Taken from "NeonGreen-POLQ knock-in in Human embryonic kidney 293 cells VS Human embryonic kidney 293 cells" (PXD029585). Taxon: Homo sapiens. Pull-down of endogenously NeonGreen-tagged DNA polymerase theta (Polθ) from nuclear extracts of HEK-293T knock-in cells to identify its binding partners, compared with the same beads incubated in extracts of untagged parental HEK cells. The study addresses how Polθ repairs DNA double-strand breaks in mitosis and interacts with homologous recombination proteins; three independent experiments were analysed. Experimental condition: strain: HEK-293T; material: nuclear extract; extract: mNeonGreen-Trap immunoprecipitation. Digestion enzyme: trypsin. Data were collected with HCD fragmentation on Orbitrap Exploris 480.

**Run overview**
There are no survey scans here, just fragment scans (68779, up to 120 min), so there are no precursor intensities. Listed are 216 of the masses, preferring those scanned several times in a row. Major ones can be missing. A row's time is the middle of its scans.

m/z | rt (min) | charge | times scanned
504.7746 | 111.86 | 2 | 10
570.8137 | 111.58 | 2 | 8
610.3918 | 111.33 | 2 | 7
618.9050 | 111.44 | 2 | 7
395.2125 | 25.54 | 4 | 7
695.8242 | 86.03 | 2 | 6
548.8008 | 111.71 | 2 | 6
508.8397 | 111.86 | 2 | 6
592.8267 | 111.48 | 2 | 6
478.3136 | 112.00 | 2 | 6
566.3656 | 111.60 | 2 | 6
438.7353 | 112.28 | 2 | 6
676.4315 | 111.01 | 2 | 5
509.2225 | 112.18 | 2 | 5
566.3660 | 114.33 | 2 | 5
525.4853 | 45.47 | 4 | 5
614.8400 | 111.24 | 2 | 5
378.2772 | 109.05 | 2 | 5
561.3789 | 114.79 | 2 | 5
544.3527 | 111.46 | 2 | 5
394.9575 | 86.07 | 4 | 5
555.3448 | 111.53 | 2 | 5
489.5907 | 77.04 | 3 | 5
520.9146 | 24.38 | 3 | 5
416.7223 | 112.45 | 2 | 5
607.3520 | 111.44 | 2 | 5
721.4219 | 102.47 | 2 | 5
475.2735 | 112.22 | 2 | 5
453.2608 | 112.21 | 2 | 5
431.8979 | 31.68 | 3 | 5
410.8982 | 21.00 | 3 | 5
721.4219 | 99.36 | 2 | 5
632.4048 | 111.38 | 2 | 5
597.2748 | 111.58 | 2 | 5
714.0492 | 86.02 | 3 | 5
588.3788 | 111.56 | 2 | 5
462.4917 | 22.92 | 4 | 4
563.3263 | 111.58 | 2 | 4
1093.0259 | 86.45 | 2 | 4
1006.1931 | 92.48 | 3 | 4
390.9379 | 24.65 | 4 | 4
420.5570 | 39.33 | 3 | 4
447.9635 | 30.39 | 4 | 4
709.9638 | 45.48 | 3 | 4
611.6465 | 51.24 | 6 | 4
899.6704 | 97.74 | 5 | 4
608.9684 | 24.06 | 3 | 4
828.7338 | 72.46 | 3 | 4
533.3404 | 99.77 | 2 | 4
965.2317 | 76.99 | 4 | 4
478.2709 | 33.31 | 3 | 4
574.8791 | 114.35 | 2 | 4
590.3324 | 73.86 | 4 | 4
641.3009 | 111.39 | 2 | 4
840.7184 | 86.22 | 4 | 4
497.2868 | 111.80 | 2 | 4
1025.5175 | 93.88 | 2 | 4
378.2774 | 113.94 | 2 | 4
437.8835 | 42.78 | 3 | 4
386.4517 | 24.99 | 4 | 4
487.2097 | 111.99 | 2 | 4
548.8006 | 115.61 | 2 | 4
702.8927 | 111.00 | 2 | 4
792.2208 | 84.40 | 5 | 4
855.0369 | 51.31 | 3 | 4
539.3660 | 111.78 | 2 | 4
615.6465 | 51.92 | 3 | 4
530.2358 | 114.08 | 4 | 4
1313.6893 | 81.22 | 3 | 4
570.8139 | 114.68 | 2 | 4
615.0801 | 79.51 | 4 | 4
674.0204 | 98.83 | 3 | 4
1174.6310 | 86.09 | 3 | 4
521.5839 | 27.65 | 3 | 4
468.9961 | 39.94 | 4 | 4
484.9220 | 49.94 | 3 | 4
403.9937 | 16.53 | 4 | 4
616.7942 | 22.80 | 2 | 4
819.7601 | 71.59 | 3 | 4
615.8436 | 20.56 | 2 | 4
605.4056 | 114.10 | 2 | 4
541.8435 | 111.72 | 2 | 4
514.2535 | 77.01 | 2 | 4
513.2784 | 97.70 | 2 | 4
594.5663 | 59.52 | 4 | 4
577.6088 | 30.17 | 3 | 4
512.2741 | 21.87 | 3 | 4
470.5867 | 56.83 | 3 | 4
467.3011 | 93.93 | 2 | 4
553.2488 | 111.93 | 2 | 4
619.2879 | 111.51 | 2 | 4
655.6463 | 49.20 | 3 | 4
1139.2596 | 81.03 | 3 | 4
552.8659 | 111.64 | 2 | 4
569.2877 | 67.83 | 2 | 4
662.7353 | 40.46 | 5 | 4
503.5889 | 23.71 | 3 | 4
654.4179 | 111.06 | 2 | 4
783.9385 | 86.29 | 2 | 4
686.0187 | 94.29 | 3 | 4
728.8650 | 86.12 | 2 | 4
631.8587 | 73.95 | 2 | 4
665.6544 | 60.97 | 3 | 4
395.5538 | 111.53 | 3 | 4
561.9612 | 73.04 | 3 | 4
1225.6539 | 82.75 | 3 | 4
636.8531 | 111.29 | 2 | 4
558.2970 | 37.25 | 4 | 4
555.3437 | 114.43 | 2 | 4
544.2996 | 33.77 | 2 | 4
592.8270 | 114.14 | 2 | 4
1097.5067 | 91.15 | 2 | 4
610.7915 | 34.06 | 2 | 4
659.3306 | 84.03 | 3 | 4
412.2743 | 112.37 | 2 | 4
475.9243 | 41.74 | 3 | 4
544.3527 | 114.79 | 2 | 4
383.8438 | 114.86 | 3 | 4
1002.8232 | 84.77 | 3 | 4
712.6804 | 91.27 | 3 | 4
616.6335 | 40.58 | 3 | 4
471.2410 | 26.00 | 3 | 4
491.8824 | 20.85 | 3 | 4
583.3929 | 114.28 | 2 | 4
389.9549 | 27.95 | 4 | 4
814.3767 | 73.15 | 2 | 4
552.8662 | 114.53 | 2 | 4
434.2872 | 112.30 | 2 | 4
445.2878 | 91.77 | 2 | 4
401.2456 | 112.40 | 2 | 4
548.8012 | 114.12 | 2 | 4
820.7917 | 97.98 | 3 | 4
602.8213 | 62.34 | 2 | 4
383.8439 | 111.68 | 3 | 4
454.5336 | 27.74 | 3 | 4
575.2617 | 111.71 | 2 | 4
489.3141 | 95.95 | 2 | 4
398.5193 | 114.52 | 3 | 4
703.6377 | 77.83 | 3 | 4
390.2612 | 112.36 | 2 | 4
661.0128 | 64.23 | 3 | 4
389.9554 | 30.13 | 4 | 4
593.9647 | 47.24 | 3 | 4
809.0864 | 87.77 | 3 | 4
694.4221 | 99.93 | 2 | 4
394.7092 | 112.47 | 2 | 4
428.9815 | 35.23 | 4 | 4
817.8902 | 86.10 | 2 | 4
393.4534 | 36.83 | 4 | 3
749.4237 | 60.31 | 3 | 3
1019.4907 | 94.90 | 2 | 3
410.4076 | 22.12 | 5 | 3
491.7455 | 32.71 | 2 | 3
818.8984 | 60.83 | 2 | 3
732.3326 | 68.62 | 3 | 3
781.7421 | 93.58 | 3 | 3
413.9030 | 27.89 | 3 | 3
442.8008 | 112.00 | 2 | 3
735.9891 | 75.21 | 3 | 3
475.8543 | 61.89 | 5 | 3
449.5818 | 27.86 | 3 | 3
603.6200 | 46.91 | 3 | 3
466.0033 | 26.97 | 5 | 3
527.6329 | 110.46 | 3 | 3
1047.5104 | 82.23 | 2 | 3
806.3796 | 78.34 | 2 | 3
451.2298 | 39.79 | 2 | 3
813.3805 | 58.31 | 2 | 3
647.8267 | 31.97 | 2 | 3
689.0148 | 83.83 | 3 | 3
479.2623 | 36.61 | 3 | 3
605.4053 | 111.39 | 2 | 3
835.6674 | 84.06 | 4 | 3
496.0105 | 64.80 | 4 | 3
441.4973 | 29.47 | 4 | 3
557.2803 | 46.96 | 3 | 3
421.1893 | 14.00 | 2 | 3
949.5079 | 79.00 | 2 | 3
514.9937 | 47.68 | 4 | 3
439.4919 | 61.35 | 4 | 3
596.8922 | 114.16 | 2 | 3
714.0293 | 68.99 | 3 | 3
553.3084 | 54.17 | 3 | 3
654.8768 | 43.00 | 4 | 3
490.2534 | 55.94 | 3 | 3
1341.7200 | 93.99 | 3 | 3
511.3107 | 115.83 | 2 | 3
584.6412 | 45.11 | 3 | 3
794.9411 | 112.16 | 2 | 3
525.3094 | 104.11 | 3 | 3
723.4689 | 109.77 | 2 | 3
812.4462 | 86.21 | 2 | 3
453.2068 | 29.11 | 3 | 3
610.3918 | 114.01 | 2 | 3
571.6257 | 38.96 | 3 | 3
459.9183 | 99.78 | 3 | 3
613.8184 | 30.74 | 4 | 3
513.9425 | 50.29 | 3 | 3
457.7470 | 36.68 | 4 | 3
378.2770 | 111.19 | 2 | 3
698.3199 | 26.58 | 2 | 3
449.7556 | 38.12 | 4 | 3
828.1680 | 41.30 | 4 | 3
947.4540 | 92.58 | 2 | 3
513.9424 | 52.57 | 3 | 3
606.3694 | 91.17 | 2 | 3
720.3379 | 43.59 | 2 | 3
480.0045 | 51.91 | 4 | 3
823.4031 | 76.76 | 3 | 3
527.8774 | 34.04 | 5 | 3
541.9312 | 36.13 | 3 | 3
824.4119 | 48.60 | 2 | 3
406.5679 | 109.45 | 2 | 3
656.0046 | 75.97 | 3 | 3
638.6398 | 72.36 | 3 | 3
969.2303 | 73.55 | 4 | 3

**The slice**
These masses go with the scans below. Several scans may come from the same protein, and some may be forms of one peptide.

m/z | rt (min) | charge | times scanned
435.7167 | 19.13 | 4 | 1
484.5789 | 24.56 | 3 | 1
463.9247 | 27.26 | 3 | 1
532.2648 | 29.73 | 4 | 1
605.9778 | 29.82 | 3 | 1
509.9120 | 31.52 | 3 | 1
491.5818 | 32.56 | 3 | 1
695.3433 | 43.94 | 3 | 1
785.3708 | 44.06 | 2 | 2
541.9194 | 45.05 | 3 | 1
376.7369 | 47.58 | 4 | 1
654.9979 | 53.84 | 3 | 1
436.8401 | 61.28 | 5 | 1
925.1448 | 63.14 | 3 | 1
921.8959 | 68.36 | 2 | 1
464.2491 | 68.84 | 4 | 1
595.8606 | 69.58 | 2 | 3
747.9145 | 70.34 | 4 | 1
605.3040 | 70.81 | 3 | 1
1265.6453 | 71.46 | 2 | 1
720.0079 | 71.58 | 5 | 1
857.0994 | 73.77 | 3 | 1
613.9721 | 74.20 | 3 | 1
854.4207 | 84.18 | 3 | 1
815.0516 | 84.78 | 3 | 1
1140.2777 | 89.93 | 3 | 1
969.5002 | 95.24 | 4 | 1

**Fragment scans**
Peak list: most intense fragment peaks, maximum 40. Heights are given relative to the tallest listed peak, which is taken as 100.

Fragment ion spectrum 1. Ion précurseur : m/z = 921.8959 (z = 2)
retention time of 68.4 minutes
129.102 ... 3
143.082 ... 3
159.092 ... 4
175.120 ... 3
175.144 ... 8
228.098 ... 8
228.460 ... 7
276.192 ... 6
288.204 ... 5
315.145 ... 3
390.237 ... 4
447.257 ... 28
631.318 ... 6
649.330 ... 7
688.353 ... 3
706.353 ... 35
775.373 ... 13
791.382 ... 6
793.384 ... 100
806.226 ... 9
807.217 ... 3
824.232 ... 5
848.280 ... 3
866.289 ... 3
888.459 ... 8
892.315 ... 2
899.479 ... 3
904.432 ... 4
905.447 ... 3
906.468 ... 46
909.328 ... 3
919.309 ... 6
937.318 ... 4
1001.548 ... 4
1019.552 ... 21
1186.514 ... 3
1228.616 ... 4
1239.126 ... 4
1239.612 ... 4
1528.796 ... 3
Likeliest peptide: unidentified

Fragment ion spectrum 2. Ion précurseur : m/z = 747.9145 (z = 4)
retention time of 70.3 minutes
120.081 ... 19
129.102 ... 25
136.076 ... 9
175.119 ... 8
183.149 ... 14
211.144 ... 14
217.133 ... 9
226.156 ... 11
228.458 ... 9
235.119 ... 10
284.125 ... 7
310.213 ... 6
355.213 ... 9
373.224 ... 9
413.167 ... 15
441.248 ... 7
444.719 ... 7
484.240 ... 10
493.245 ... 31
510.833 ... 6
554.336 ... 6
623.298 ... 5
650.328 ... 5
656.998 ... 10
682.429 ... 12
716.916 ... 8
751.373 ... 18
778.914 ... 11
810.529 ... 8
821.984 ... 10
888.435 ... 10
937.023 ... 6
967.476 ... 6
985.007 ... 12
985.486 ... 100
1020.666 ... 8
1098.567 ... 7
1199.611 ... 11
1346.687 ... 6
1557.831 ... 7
Likeliest peptide: KPFPLVKPLPGEEPLFTIPHTQEAFR, 99%
Protein: Tyrosine-protein kinase BAZ1B (BAZ1B, Q9UIG0)
Annotated peaks: y8 985.486, y8^2+ 493.245, imm. F 120.081, y6 751.373, internal-PGEE 413.167, internal-PL-CO 183.149, internal-PL 211.144, y17^2+ 985.007, b6 682.429, y10 1199.611, y13^2+ 778.914, b2 226.156, y8-H2O^2+ 484.240, internal-PH 235.119, y17^3+ 656.998, b15^2+ 821.984, y7 888.435, b3 373.224, b3-H2O 355.213, y1 175.119, b13^2+ 716.916, b9 1020.666, b7 810.529, internal-PGE 284.125, y7^2+ 444.719, y9 1098.567, b9^2+ 510.833, internal-PLV 310.213, internal-PFPLV 554.336, y11 1346.687, y8-H2O 967.476, y5 650.328

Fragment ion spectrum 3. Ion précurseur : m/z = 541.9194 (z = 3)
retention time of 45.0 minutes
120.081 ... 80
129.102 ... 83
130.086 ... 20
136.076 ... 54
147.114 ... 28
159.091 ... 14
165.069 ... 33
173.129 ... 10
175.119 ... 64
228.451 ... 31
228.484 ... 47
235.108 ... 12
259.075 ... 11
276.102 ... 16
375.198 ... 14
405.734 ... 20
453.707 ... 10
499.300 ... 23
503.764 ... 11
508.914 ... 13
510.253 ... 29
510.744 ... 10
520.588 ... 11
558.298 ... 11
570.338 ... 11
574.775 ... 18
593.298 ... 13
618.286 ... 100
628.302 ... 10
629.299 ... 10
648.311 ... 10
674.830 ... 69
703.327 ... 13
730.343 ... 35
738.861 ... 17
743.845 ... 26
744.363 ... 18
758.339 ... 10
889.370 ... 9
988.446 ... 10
Likeliest peptide: M(ox)QLSEIMERDAER, 99%
Protein: Nucleolar protein 14 (NOP14, P78316)
Annotated peaks: y10^2+ 618.286, y11^2+ 674.830, y1 175.119, y12-NH3^2+ 730.343, y8^2+ 510.253, y9^2+ 574.775, y12^2+ 738.861, b2 276.102, y3 375.198, b2-NH3 259.075, parent-CH4SO^3+ 520.588, y6-NH3 758.339, y5-NH3 629.299, y7^2+ 453.707, y7-NH3 889.370

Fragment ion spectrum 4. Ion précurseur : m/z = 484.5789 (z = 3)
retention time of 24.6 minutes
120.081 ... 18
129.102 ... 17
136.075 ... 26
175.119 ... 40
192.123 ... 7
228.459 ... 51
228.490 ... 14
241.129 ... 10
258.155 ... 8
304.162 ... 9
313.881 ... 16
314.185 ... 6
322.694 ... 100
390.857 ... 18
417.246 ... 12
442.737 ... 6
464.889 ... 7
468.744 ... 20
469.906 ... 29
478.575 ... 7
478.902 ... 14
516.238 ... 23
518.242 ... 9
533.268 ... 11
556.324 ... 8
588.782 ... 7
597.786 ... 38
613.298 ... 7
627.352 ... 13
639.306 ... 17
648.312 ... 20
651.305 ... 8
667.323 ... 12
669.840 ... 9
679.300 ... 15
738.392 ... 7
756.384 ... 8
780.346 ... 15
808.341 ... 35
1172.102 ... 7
Likeliest peptide: TREEYEARLER, 99%
Protein: Tyrosine-protein kinase BAZ1B (BAZ1B, Q9UIG0)
Annotated peaks: y5^2+ 322.694, y1 175.119, y9^2+ 597.786, b6 808.341, imm. Y 136.075, b4 516.238, y7^2+ 468.744, b10^2+ 639.306, a6 780.346, b5 679.300, parent-NH3^3+ 478.902, y5-NH3 627.352, y10-NH3^2+ 667.323, y3 417.246, y8^2+ 533.268, b2-NH3 241.129, y2 304.162, b8^2+ 518.242, b2 258.155, y4-NH3 556.324, y6-NH3 756.384, a5 651.305, y9-H2O^2+ 588.782, parent-H2O^3+ 478.575, y5-NH3^2+ 314.185

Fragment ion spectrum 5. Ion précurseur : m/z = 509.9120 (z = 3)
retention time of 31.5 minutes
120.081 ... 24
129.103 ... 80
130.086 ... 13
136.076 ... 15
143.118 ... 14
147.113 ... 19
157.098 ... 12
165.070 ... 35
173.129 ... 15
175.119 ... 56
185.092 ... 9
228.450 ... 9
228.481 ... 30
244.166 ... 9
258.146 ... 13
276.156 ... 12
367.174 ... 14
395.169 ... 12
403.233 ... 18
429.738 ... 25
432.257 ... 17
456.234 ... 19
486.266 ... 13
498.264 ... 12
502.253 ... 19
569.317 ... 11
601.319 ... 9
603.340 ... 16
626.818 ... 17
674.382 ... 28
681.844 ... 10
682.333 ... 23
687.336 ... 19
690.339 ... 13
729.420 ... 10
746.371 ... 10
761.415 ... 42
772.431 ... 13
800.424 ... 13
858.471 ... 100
Likeliest peptide: M(ox)QGEAHPSASLIDR, 99%
Protein: Transmembrane protein 209 (TMEM209, Q96SK2)
Annotated peaks: y8 858.471, y1 175.119, y7 761.415, y6 674.382, y8^2+ 429.738, y13-NH3^2+ 682.333, y3 403.233, y12^2+ 626.818, y5 603.340, internal-GEAH 395.169, y9^2+ 498.264, internal-PS-CO 157.098, y13-H2O^2+ 681.844, internal-PS 185.092
Probable co-eluting peptide: RLTDSNLKVPEEK, 3+, precursor 510.28. Ions: y1 147.113, y2 276.156, b4 486.266, y4 502.253, y5 601.319, y6 729.420, b7 800.424

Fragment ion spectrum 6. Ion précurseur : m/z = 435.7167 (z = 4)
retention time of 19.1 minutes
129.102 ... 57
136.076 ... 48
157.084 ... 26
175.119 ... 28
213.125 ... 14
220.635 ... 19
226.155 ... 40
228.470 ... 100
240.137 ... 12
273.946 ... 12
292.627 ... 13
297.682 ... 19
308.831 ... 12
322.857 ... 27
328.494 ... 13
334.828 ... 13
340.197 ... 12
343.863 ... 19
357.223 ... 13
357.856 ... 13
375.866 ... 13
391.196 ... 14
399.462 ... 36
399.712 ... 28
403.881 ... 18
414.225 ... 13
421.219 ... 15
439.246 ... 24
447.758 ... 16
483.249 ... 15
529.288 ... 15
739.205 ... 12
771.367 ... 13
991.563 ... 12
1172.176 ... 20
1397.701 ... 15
Likeliest peptide: KEKPKPDAYDM(ox)M(ox)VR, 90%
Protein: Nucleolar protein 14 (NOP14, P78316)
Annotated peaks: imm. Y 136.076, y1 175.119, b8-NH3^2+ 439.246, b5-NH3^2+ 297.682, b8^2+ 447.758, y3 421.219, b9^2+ 529.288, y3-CH4SO 357.223, b2-H2O 240.137

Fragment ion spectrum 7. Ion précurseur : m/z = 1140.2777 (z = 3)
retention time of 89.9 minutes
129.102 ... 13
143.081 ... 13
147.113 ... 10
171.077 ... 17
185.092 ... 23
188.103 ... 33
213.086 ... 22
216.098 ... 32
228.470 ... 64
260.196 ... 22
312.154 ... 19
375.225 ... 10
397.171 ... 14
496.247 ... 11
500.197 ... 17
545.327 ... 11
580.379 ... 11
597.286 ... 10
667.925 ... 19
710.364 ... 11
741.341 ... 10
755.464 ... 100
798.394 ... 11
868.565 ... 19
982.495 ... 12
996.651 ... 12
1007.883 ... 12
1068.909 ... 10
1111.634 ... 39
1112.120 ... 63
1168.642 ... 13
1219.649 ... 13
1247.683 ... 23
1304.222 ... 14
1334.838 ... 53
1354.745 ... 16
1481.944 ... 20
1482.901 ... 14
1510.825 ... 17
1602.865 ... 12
Likeliest peptide: NTPSPDVTLGTNPGTEDIQFPIQKIPLGLDLK, 90%
Protein: SURP and G-patch domain-containing protein 2 (SUGP2, Q8IX01)
Annotated peaks: y7 755.464, y12 1334.838, y20^2+ 1111.634, a2 188.103, b2 216.098, internal-PS 185.092, y23^2+ 1247.683, y2 260.196, internal-PD 213.086, y12^2+ 667.925, internal-PDV 312.154, internal-PGTED 500.197, y25^2+ 1354.745, y24^2+ 1304.222, internal-PSPD 397.171, y1-H2O 129.102, y21^2+ 1168.642, y9 996.651, b10 982.495, y5 545.327, internal-PIQKI 580.379, internal-PSPDVT 597.286, y1 147.113, y3 375.225

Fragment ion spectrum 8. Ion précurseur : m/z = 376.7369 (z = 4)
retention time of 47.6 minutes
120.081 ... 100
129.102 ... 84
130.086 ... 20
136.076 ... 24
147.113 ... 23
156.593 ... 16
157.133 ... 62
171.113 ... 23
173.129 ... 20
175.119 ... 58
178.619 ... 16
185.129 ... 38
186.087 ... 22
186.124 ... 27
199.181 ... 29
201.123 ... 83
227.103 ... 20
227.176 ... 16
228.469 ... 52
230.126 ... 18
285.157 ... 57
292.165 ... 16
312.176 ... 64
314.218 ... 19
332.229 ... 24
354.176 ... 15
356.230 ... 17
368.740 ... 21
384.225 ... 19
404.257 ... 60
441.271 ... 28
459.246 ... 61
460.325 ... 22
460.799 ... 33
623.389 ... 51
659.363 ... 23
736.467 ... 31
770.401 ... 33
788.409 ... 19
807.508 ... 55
Likeliest peptide: VANVSLLALYKGKK, 99%
Protein: Small ribosomal subunit protein uS12 (RPS23, P62266)
Annotated peaks: y1-H2O 129.102, y7^2+ 404.257, b3 285.157, y7 807.508, y5 623.389, y8^2+ 460.799, y6 736.467, imm. Y 136.076, y3 332.229, y1 147.113, b2 171.113, y4 460.325, y6^2+ 368.740, y1-NH3 130.086, y3-H2O 314.218, b4 384.225, a4 356.230

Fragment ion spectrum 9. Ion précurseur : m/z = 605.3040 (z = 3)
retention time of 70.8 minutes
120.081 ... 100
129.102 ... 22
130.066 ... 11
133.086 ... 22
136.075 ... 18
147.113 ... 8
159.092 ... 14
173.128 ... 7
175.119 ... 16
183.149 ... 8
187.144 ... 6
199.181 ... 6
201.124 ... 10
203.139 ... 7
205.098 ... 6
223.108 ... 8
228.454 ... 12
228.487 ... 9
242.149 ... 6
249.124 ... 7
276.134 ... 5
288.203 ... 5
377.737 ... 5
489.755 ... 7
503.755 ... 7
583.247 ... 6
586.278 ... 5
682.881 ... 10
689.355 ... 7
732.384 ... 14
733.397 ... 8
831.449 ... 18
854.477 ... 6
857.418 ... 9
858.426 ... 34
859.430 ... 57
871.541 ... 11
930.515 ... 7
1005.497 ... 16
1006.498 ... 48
Likeliest peptide: AGTGENAPWVVEDELVK, 90%
Protein: Tyrosine-protein kinase BAZ1B (BAZ1B, Q9UIG0)
Annotated peaks: y1-H2O 129.102, y7 831.449, y6 732.384, imm. W 159.092, y1 147.113, y8 930.515, b7-H2O 583.247

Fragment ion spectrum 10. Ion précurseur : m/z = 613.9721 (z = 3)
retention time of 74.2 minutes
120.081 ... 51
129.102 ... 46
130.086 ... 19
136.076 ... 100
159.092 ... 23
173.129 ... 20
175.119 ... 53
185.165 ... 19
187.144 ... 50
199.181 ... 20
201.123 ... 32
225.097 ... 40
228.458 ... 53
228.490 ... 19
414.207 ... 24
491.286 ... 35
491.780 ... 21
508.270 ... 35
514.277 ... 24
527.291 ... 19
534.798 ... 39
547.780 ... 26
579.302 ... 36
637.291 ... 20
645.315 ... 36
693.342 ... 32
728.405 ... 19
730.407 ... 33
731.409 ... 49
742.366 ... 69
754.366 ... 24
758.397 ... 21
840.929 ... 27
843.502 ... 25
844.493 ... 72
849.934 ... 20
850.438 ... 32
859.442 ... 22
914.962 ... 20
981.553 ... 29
Likeliest peptide: SDTHTLVTSGVYAWFR, 90%
Protein: Protein-S-isoprenylcysteine O-methyltransferase (ICMT, O60725)
Annotated peaks: imm. Y 136.076, y5 742.366, y1 175.119, imm. F 120.081, y4 579.302, y3 508.270, b7 754.366, imm. W 159.092, b6-H2O 637.291
Probable co-eluting peptide: RAGELTEDEVERVITIMQNPR, 4+, precursor 614.82. Ions: b4 414.207, b5 527.291, y5 645.315, y6 758.397, y7 859.442

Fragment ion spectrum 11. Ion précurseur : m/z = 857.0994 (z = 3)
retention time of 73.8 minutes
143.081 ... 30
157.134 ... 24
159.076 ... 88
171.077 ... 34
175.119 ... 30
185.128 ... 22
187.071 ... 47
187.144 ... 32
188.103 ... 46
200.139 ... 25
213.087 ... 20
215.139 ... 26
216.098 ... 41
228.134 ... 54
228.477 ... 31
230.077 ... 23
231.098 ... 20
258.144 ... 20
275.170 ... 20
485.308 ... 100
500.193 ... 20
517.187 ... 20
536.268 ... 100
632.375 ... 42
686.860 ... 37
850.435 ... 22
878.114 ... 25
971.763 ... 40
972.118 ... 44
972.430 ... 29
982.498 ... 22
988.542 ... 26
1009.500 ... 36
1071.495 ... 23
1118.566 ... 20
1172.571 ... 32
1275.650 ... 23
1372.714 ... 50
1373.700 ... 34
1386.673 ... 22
Compared with scan 7, the neutral mass is about 849.53 Da lighter. The peaks in common include scan 7's b2 and b10. Moved by the same mass, divided by the ion's charge: scan 7's y12 to 485.308 (y4 here), y20^2+ to 686.860 (y12^2+ here).
Likeliest peptide: NTPSPDVTLGTNPGTEDIQFPIQK, 90%
Protein: SURP and G-patch domain-containing protein 2 (SUGP2, Q8IX01)
Annotated peaks: y4 485.308, y12 1372.714, a2 188.103, y5 632.375, b2 216.098, y12^2+ 686.860, y8 988.542, y11 1275.650, b10 982.498, y2 275.170, y2-NH3 258.144

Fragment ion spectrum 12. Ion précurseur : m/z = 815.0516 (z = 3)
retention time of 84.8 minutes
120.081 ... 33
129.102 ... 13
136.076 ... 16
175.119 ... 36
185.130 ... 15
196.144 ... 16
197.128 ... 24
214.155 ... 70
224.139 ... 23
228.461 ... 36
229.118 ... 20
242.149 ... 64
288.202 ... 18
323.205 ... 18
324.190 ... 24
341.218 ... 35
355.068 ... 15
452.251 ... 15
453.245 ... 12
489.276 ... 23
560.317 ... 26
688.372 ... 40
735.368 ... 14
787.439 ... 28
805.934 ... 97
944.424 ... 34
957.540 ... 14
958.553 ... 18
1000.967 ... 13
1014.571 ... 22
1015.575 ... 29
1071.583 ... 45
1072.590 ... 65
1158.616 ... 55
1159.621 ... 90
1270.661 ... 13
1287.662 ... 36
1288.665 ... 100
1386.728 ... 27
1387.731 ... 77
Likeliest peptide: IAEELGMDDFTASNGWLDRFR, 90%
Protein: Major centromere autoantigen B (CENPB, P07199)
Annotated peaks: y1 175.119, y16^2+ 944.424, imm. F 120.081, b2 185.130, y12^2+ 735.368, y17^2+ 1000.967

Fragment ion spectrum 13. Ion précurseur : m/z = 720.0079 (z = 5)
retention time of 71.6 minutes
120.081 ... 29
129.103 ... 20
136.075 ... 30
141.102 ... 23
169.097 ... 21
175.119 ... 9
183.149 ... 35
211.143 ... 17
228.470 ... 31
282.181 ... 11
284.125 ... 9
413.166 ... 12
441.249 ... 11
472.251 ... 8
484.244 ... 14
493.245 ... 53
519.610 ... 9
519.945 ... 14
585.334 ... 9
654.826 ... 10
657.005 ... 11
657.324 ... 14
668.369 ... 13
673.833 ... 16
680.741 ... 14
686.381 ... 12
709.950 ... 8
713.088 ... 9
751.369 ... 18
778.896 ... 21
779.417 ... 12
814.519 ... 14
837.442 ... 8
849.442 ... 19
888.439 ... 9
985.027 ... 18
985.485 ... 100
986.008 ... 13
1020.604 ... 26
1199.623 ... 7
Relative to scan 2, the neutral mass is about 607.37 Da heavier. Recurring here: that scan's y1, y6, y7, y8, y8^2+, y10 and y17^3+. Moved by the same mass, divided by the ion's charge: that scan's b9^2+ to 814.519 (b15^2+ here), b13^2+ to 1020.604 (b19^2+ here).
Likeliest peptide: APLLGRKPFPLVKPLPGEEPLFTIPHTQEAFR, 90%
Protein: Tyrosine-protein kinase BAZ1B (BAZ1B, Q9UIG0)
Annotated peaks: y8 985.485, y8^2+ 493.245, internal-PL-CO 183.149, imm. F 120.081, b19^2+ 1020.604, a2 141.102, b2 169.097, y6 751.369, internal-PL 211.143, y11^2+ 673.833, b15^2+ 814.519, y13^3+ iso1 519.945, y8-H2O^2+ 484.244, b19^3+ 680.741, internal-PGEE 413.166, b3 282.181, y17^3+ 657.005, y1 175.119, b20^3+ 713.088, internal-PGE 284.125, y7 888.439, y13^3+ 519.610, y10 1199.623
Probable co-eluting peptide: VRTDITYPAGFM(ox)DVISIDK, 3+, precursor 719.70. Ions: b4 472.251, b5 585.334, b6 686.381, b7 849.442

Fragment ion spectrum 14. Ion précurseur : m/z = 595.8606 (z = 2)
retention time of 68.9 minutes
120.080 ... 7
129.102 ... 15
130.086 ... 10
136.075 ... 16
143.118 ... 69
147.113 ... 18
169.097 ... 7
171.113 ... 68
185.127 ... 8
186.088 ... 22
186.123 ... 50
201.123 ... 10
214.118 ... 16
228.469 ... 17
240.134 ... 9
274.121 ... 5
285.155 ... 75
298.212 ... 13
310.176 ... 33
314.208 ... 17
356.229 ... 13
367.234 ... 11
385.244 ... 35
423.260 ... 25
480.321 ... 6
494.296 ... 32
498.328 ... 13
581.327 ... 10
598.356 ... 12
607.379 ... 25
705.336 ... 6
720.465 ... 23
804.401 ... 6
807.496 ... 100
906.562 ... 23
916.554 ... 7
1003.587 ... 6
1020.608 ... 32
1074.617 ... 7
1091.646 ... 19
Compared with scan 8, this peptide measures about 313.21 Da lighter. Shared peaks include scan 8's b2, b3 and y1. Moved by the same mass: that scan's y5 to 310.176 (y2 here), y6 to 423.260 (y3 here), y7 to 494.296 (y4 here).
Likeliest peptide: VANVSLLALYK, 99%
Protein: Small ribosomal subunit protein uS12 (RPS23, P62266)
Annotated peaks: y7 807.496, b3 285.155, a2 143.118, b2 171.113, internal-NV-CO 186.123, internal-SLLA 385.244, y2 310.176, y4 494.296, y9 1020.608, y5 607.379, y3 423.260, y6 720.465, y8 906.562, internal-AN 186.088, y10 1091.646, y1 147.113, internal-SLL 314.208, internal-NV 214.118, imm. Y 136.075, y1-H2O 129.102, internal-LLA 298.212, y1-NH3 130.086, internal-SL 201.123, internal-LA 185.127, y10-NH3 1074.617, y9-NH3 1003.587

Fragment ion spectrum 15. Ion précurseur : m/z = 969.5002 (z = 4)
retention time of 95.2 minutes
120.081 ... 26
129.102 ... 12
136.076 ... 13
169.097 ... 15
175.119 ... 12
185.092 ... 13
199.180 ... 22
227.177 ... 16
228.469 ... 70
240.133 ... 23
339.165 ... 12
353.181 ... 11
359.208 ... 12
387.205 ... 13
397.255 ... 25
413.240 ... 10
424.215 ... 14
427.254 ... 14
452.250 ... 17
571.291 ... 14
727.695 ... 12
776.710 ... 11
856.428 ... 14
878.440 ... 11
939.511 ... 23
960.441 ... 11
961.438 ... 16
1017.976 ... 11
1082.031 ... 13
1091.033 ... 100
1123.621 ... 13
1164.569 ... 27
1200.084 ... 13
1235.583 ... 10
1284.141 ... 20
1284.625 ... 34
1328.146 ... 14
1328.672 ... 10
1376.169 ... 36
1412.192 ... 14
Likeliest peptide: ILEAVGLQDIAPSPAAFPNFEDSTLFGREYIDHLK picked at isotope +1, 90%
Protein: SURP and G-patch domain-containing protein 2 (SUGP2, Q8IX01)
Annotated peaks: y18^2+ 1091.033, y24^2+ 1376.169, y19^2+ 1164.569, imm. F 120.081, y3 397.255, b9 939.511, internal-PAA 240.133, a2 199.180, y22^2+ 1284.141, b2 227.177, internal-AP 169.097, b4 427.254, y22^3+ 856.428, internal-PSPAAF 571.291, y20^2+ 1200.084, y18-H2O^2+ 1082.031, internal-PS 185.092, internal-PAAF 387.205, imm. Y 136.076, b11 1123.621, y1-H2O 129.102, y18^3+ 727.695, internal-APSP 353.181, y19^3+ 776.710, internal-LEAV 413.240, y21^2+ 1235.583

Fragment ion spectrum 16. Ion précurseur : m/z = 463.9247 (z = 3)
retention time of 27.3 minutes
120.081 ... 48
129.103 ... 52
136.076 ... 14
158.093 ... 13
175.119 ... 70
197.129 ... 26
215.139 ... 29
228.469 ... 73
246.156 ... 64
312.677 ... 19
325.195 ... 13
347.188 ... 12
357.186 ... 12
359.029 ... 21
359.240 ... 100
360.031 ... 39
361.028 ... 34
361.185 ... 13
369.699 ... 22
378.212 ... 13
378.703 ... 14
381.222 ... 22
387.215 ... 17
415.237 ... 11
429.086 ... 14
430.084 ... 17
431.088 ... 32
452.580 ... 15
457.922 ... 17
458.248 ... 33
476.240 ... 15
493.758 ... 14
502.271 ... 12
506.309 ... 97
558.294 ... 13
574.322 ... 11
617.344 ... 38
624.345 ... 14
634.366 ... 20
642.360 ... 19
Likeliest peptide: EIRKDNQFLAR, 99%
Protein: Nucleolar protein 14 (NOP14, P78316)
Annotated peaks: y3 359.240, y4 506.309, y1 175.119, y2 246.156, imm. F 120.081, y5-NH3 617.344, parent-NH3^3+ 458.248, a2 215.139, b6-H2O^2+ 369.699, b3-H2O 381.222, y5 634.366, b5-H2O^2+ 312.677, b5 642.360, parent-H2O^3+ 457.922, b5-H2O 624.345, b6^2+ 378.703, y1-NH3 158.093, y9^2+ 574.322

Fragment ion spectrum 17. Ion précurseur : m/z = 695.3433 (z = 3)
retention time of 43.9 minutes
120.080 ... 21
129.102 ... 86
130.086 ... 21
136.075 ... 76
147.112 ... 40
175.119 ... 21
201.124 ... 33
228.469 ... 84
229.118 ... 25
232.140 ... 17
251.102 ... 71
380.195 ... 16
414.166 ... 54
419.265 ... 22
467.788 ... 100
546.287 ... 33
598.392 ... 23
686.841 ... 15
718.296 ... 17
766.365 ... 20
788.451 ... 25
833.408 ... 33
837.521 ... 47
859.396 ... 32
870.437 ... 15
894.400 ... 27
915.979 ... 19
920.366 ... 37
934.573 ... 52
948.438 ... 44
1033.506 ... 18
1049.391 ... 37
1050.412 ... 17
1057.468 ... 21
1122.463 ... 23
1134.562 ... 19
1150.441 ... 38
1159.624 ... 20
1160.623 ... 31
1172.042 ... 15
Likeliest peptide: RESESESDETPPAAPQLIK, 90%
Protein: H/ACA ribonucleoprotein complex subunit DKC1 (DKC1, O60832)
Annotated peaks: y9^2+ 467.788, y1-H2O 129.102, y9 934.573, y8 837.521, y1 147.112, b10 1150.441, b8 920.366, b9 1049.391, y5 598.392, y8^2+ 419.265, y1-NH3 130.086, b6 718.296

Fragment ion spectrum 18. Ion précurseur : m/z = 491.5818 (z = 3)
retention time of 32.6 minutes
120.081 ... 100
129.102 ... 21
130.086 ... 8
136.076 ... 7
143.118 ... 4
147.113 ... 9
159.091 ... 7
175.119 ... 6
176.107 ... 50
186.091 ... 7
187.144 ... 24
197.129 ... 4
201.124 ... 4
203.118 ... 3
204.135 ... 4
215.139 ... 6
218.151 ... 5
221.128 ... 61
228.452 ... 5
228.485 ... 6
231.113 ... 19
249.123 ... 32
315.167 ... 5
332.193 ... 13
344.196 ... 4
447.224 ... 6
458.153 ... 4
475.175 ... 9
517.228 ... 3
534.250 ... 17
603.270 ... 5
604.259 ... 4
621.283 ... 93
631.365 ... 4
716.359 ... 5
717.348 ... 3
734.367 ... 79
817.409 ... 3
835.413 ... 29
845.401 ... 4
Likeliest peptide: M(ox)GWKEGHGLGSLGK, 60%; or PKERGEEIDTGGGK, 15%; or anything else, 25%
More than one peptide fits the precursor and some of the fragments.
Protein: SURP and G-patch domain-containing protein 2 (SUGP2, Q8IX01), if the peptide is right
Annotated peaks (first sequence): y1-H2O 129.102, y1 147.113, y1-NH3 130.086, imm. W 159.091, y2 204.135, y7 631.365

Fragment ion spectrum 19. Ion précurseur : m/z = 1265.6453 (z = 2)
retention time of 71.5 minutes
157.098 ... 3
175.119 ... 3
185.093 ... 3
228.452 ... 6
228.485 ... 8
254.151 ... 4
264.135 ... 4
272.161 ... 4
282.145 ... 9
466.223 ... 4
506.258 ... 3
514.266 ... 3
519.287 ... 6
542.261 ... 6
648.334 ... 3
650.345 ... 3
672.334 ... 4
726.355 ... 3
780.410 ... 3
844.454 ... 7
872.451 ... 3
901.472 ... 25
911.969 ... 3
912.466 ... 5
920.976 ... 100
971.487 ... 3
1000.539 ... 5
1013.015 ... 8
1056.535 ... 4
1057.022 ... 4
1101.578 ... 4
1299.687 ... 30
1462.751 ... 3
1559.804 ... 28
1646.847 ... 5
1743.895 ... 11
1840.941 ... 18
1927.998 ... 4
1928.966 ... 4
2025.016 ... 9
Likeliest peptide: LASFSPSPPSPYPTTVGPVESSGLR, 99%
Protein: Transmembrane protein 209 (TMEM209, Q96SK2)
Annotated peaks: y18^2+ 920.976, y13 1299.687, y15 1559.804, y9 901.472, y18 1840.941, y17 1743.895, internal-PSP 282.145, y20 2025.016, y20^2+ 1013.015, y8 844.454, y5 519.287, internal-PPSPY 542.261, y18-NH3^2+ 912.466, y10 1000.539, y16 1646.847, y21^2+ 1056.535, y11 1101.578, y19 1927.998, internal-PSP-H2O 264.135, b7-H2O 672.334, b3 272.161, b3-H2O 254.151, y1 175.119, internal-SP 185.093, y15^2+ 780.410, y13^2+ 650.345, y6 648.334, b5 506.258, y17^2+ 872.451, y14 1462.751, b10 971.487, internal-VG 157.098, y18-H2O^2+ 911.969

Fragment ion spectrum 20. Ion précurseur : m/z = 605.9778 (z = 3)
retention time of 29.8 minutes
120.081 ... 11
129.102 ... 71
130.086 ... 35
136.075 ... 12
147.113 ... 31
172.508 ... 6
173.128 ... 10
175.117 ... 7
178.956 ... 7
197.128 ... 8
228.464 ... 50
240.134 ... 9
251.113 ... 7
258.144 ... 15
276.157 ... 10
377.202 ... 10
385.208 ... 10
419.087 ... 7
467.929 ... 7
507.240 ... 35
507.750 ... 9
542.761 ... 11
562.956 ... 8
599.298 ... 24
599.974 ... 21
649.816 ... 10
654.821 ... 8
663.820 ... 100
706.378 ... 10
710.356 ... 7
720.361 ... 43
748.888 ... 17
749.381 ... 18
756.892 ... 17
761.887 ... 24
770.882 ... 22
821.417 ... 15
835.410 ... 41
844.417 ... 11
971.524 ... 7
Likeliest peptide: ERQAQREDALELTEK, 99%
Protein: Nucleolar protein 14 (NOP14, P78316)
Annotated peaks: b11^2+ 663.820, y1-H2O 129.102, b12^2+ 720.361, b14^2+ 835.410, b8^2+ 507.240, y1-NH3 130.086, y1 147.113, b13-H2O^2+ 761.887, b10^2+ 599.298, b13^2+ 770.882, parent-H2O^3+ 599.974, y13-H2O^2+ 756.892, y2-H2O 258.144, b9^2+ 542.761, b6^2+ 385.208, y3 377.202, y2 276.157, b11-H2O^2+ 654.821

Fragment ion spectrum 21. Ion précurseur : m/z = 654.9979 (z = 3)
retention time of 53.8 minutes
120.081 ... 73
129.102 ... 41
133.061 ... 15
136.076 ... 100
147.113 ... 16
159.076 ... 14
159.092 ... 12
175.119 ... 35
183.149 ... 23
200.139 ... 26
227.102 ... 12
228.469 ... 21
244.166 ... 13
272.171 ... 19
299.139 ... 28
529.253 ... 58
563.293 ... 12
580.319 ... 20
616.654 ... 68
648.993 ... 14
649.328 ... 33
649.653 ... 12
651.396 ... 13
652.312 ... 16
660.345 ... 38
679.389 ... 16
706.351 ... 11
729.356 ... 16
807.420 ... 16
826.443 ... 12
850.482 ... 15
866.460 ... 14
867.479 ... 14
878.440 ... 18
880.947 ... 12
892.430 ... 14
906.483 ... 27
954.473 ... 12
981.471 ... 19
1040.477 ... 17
Likeliest peptide: DAGREGLRSDVFPGPSFR, 90%
Protein: SURP and G-patch domain-containing protein 2 (SUGP2, Q8IX01)
Annotated peaks: imm. F 120.081, y17^3+ 616.654, b10^2+ 529.253, y6 660.345, y1 175.119, parent-NH3^3+ 649.328, y8 906.483, b10-NH3 1040.477, b14^2+ 729.356, y7 807.420, parent-H2O^3+ 648.993, a2 159.076, y5 563.293

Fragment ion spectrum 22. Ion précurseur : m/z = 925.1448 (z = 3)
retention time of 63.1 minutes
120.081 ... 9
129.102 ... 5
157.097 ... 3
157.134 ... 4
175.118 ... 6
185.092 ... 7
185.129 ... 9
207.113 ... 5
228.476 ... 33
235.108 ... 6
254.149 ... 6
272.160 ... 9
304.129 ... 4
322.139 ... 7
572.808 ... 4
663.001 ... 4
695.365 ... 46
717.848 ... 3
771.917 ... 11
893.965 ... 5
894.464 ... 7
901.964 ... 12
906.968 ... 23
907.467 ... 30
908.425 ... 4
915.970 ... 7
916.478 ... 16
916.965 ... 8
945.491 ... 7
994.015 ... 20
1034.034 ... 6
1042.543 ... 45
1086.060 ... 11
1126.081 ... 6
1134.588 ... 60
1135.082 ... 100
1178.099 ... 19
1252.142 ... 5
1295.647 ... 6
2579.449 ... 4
Relative to scan 19, this peptide measures about 243.14 Da heavier. Recurring here: scan 19's b3 and y1. Shifted by that mass, divided by the ion's charge: that scan's y13^2+ to 771.917 (y15^2+ here), y17^2+ to 994.015 (y19^2+ here), y18^2+ to 1042.543 (y20^2+ here), y20^2+ to 1134.588 (y22^2+ here), y21^2+ to 1178.099 (y23^2+ here).
Likeliest peptide: LASFSPSPPSPYPTTVGPVESSGLRSR, 90%
Protein: Transmembrane protein 209 (TMEM209, Q96SK2)
Annotated peaks: y22^2+ iso1 1135.082, y22^2+ 1134.588, y20^2+ 1042.543, y19^2+ 994.015, y23^2+ 1178.099, y15^2+ 771.917, y21^2+ 1086.060, b2 185.129, imm. F 120.081, b3 272.160, internal-SFS 322.139, y18^2+ 945.491, internal-SP 185.092, b3-H2O 254.149, y20-NH3^2+ 1034.034, y22-NH3^2+ 1126.081, y1 175.118, internal-SF 235.108, internal-VG-CO 129.102, internal-SF-CO 207.113, internal-SFS-H2O 304.129, a2 157.134, y11^2+ 572.808, internal-VG 157.097

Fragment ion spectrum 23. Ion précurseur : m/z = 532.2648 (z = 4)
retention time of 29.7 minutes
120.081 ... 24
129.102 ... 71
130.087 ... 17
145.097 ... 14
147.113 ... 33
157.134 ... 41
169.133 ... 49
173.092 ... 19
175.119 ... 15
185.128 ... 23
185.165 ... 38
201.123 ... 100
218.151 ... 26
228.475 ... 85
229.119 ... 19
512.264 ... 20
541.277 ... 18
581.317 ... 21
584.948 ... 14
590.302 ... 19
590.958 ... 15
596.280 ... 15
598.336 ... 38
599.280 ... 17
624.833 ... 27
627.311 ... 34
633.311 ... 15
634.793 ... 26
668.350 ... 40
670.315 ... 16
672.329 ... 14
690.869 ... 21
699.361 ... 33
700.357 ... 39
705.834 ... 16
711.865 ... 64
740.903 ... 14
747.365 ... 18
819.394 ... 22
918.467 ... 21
Likeliest peptide: DLEFSHSDSRDQVIGHRK, 90%
Protein: SURP and G-patch domain-containing protein 2 (SUGP2, Q8IX01)
Annotated peaks: a2 201.123, y1-H2O 129.102, y10^2+ 598.336, y1 147.113, y12^2+ 699.361, imm. F 120.081, y13^3+ 512.264, y15^3+ 590.302, b2 229.119, y14^3+ 541.277, y1-NH3 130.087, y16^3+ 633.311

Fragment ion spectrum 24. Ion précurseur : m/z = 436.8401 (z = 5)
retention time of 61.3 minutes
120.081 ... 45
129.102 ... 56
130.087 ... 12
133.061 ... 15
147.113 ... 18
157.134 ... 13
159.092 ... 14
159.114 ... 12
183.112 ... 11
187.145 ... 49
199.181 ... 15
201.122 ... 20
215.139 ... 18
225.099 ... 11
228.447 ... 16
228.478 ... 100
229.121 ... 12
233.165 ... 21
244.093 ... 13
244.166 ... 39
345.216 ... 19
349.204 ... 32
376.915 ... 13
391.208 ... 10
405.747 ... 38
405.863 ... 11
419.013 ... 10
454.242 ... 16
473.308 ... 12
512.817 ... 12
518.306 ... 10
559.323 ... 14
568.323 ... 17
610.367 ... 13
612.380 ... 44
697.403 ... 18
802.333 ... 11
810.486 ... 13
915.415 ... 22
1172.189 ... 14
Likeliest peptide: LDQDWKEIQTLLSHKTPK, 99%
Protein: Nucleolar protein 14 (NOP14, P78316)
Annotated peaks: y1-H2O 129.102, y2 244.166, y7^2+ 405.747, y6^2+ 349.204, b7 915.415, a2 201.122, y3 345.216, y6 697.403, y1 147.113, y10-NH3^2+ 568.323, internal-SHKT 454.242, imm. W 159.092, y5 610.367, y7 810.486, y4 473.308, y9^2+ 512.817, b2 229.121, y1-NH3 130.087

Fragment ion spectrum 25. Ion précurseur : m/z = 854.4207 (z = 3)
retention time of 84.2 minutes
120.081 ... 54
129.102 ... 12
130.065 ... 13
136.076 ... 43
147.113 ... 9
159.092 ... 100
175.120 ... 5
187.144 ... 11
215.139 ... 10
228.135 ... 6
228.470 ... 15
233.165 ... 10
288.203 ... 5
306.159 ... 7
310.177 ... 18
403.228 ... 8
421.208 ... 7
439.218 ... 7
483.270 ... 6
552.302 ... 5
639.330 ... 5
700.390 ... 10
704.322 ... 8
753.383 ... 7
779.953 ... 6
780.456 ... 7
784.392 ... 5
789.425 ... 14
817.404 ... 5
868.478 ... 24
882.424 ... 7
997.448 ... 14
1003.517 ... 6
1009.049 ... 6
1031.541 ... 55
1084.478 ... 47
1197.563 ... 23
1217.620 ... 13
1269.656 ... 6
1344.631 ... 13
Likeliest peptide: TLLKEDPAYWFLSDENSLEYK, 99%
Protein: SURP and G-patch domain-containing protein 2 (SUGP2, Q8IX01)
Annotated peaks: imm. W 159.092, b9 1031.541, imm. F 120.081, y9 1084.478, imm. Y 136.076, b8 868.478, y10 1197.563, y2 310.177, y8 997.448, y11 1344.631, b10 1217.620, y1-H2O 129.102, a2 187.144, b6 700.390, b2 215.139, y1 147.113, y3 439.218, y7 882.424, y3-H2O 421.208, y6 753.383, y4 552.302, y5 639.330

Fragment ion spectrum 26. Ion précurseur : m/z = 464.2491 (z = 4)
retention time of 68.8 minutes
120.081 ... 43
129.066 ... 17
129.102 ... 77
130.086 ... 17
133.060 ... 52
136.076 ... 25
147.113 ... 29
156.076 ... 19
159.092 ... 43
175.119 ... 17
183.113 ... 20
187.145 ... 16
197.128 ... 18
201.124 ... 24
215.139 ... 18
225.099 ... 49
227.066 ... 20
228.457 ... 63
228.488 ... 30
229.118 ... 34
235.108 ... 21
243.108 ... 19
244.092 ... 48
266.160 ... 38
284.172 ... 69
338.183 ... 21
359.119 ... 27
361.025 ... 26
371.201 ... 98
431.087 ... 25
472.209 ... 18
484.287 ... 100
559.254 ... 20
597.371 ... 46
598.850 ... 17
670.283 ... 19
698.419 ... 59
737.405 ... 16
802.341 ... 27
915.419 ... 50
Against scan 24, the neutral mass is about 326.20 Da lighter. The peaks in common include scan 24's b2, b7 and y1. Moved by the same mass: that scan's y5 to 284.172 (y2 here), y6 to 371.201 (y3 here), y7 to 484.287 (y4 here).
Likeliest peptide: LDQDWKEIQTLLSHK, 99%
Protein: Nucleolar protein 14 (NOP14, P78316)
Annotated peaks: y4 484.287, y3 371.201, y1-H2O 129.102, y2 284.172, y6 698.419, b7 915.419, internal-SH 225.099, internal-DQ 244.092, y5 597.371, imm. W 159.092, y2-H2O 266.160, b2 229.118, y1 147.113, internal-DQD 359.119, a2 201.124, internal-LSH 338.183, internal-DWKE 559.254, internal-TL 215.139, internal-TL-H2O 197.128, y1-NH3 130.086, y10^2+ 598.850, internal-TL-CO 187.145

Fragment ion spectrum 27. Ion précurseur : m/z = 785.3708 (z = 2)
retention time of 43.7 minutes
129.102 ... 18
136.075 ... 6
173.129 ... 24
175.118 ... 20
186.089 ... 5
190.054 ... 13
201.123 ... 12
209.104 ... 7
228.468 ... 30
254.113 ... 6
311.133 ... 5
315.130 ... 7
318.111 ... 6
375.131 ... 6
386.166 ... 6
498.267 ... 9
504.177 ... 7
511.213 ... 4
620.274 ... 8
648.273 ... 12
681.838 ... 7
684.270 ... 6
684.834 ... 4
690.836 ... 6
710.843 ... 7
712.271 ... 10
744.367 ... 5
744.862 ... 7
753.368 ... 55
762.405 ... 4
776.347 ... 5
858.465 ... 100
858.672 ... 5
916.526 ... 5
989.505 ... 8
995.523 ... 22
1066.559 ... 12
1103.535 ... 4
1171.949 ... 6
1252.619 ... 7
Compared with scan 5, the neutral mass is about 42.01 Da heavier. The peaks in common include scan 5's y1, y8 and y9^2+.
Likeliest peptide: (ac)-M(ox)QGEAHPSASLIDR, 99%
Protein: Transmembrane protein 209 (TMEM209, Q96SK2)
Annotated peaks: y8 858.465, parent-CH4SO^2+ 753.368, internal-SL-CO 173.129, y9 995.523, y1 175.118, b1 190.054, b6-CH4SO 648.273, internal-SL 201.123, y10 1066.559, b6 712.271, y9^2+ 498.267, b4 504.177, y12 1252.619, internal-AH 209.104, y13-H2O^2+ 681.838, internal-QGE 315.130, b2-CH4SO 254.113, b3 375.131, a6 684.270, b2 318.111, y13^2+ 690.836, internal-QGEA 386.166, b3-CH4SO 311.133, b5-CH4SO 511.213

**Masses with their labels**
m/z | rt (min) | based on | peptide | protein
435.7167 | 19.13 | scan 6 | KEKPKPDAYDM(ox)M(ox)VR | NOP14
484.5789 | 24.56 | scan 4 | TREEYEARLER | BAZ1B
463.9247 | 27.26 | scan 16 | EIRKDNQFLAR | NOP14
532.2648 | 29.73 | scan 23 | DLEFSHSDSRDQVIGHRK | SUGP2
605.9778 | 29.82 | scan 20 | ERQAQREDALELTEK | NOP14
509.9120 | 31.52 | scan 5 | M(ox)QGEAHPSASLIDR | TMEM209
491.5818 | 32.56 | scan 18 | M(ox)GWKEGHGLGSLGK (uncertain) | SUGP2, if the peptide is right
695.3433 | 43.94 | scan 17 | RESESESDETPPAAPQLIK | DKC1
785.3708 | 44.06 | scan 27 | (ac)-M(ox)QGEAHPSASLIDR | TMEM209
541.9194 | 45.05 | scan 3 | M(ox)QLSEIMERDAER | NOP14
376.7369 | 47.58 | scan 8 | VANVSLLALYKGKK | RPS23
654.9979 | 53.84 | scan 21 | DAGREGLRSDVFPGPSFR | SUGP2
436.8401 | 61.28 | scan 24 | LDQDWKEIQTLLSHKTPK | NOP14
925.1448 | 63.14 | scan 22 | LASFSPSPPSPYPTTVGPVESSGLRSR | TMEM209
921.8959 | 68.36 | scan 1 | unlabelled | -
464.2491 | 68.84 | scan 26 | LDQDWKEIQTLLSHK | NOP14
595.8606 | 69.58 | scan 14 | VANVSLLALYK | RPS23
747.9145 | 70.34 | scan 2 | KPFPLVKPLPGEEPLFTIPHTQEAFR | BAZ1B
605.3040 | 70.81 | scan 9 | AGTGENAPWVVEDELVK | BAZ1B
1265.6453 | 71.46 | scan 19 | LASFSPSPPSPYPTTVGPVESSGLR | TMEM209
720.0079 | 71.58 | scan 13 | APLLGRKPFPLVKPLPGEEPLFTIPHTQEAFR | BAZ1B
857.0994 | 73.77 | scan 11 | NTPSPDVTLGTNPGTEDIQFPIQK | SUGP2
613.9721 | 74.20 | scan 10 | SDTHTLVTSGVYAWFR | ICMT
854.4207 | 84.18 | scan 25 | TLLKEDPAYWFLSDENSLEYK | SUGP2
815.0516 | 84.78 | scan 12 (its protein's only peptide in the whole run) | IAEELGMDDFTASNGWLDRFR | CENPB (rests on one peptide)
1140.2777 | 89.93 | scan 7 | NTPSPDVTLGTNPGTEDIQFPIQKIPLGLDLK | SUGP2
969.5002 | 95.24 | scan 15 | ILEAVGLQDIAPSPAAFPNFEDSTLFGREYIDHLK picked at isotope +1 | SUGP2

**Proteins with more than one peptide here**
- Scans 2, 4, 9 and 13: 4 peptides of Tyrosine-protein kinase BAZ1B (BAZ1B, Q9UIG0). These scans cover residues 2-44 and 264-280 of its 1483 residues.
- Scans 3, 6, 16, 20, 24 and 26: 6 peptides of Nucleolar protein 14 (NOP14, P78316). These scans cover residues 206-238, 245-258 and 806-829 of its 857 residues.
- Scans 5, 19, 22 and 27: 3 peptides of Transmembrane protein 209 (TMEM209, Q96SK2). These scans cover residues 2-15 and 192-218 of its 561 residues.
- Scans 7, 11, 15, 21, 23 and 25: 6 peptides of SURP and G-patch domain-containing protein 2 (SUGP2, Q8IX01). These scans cover residues 74-91, 110-127, 274-305, 498-532 and 608-628 of its 1082 residues. Scan 18 may belong here too.
- Scans 8 and 14: 2 peptides of Small ribosomal subunit protein uS12 (RPS23, P62266). These scans cover residues 125-138 of its 143 residues.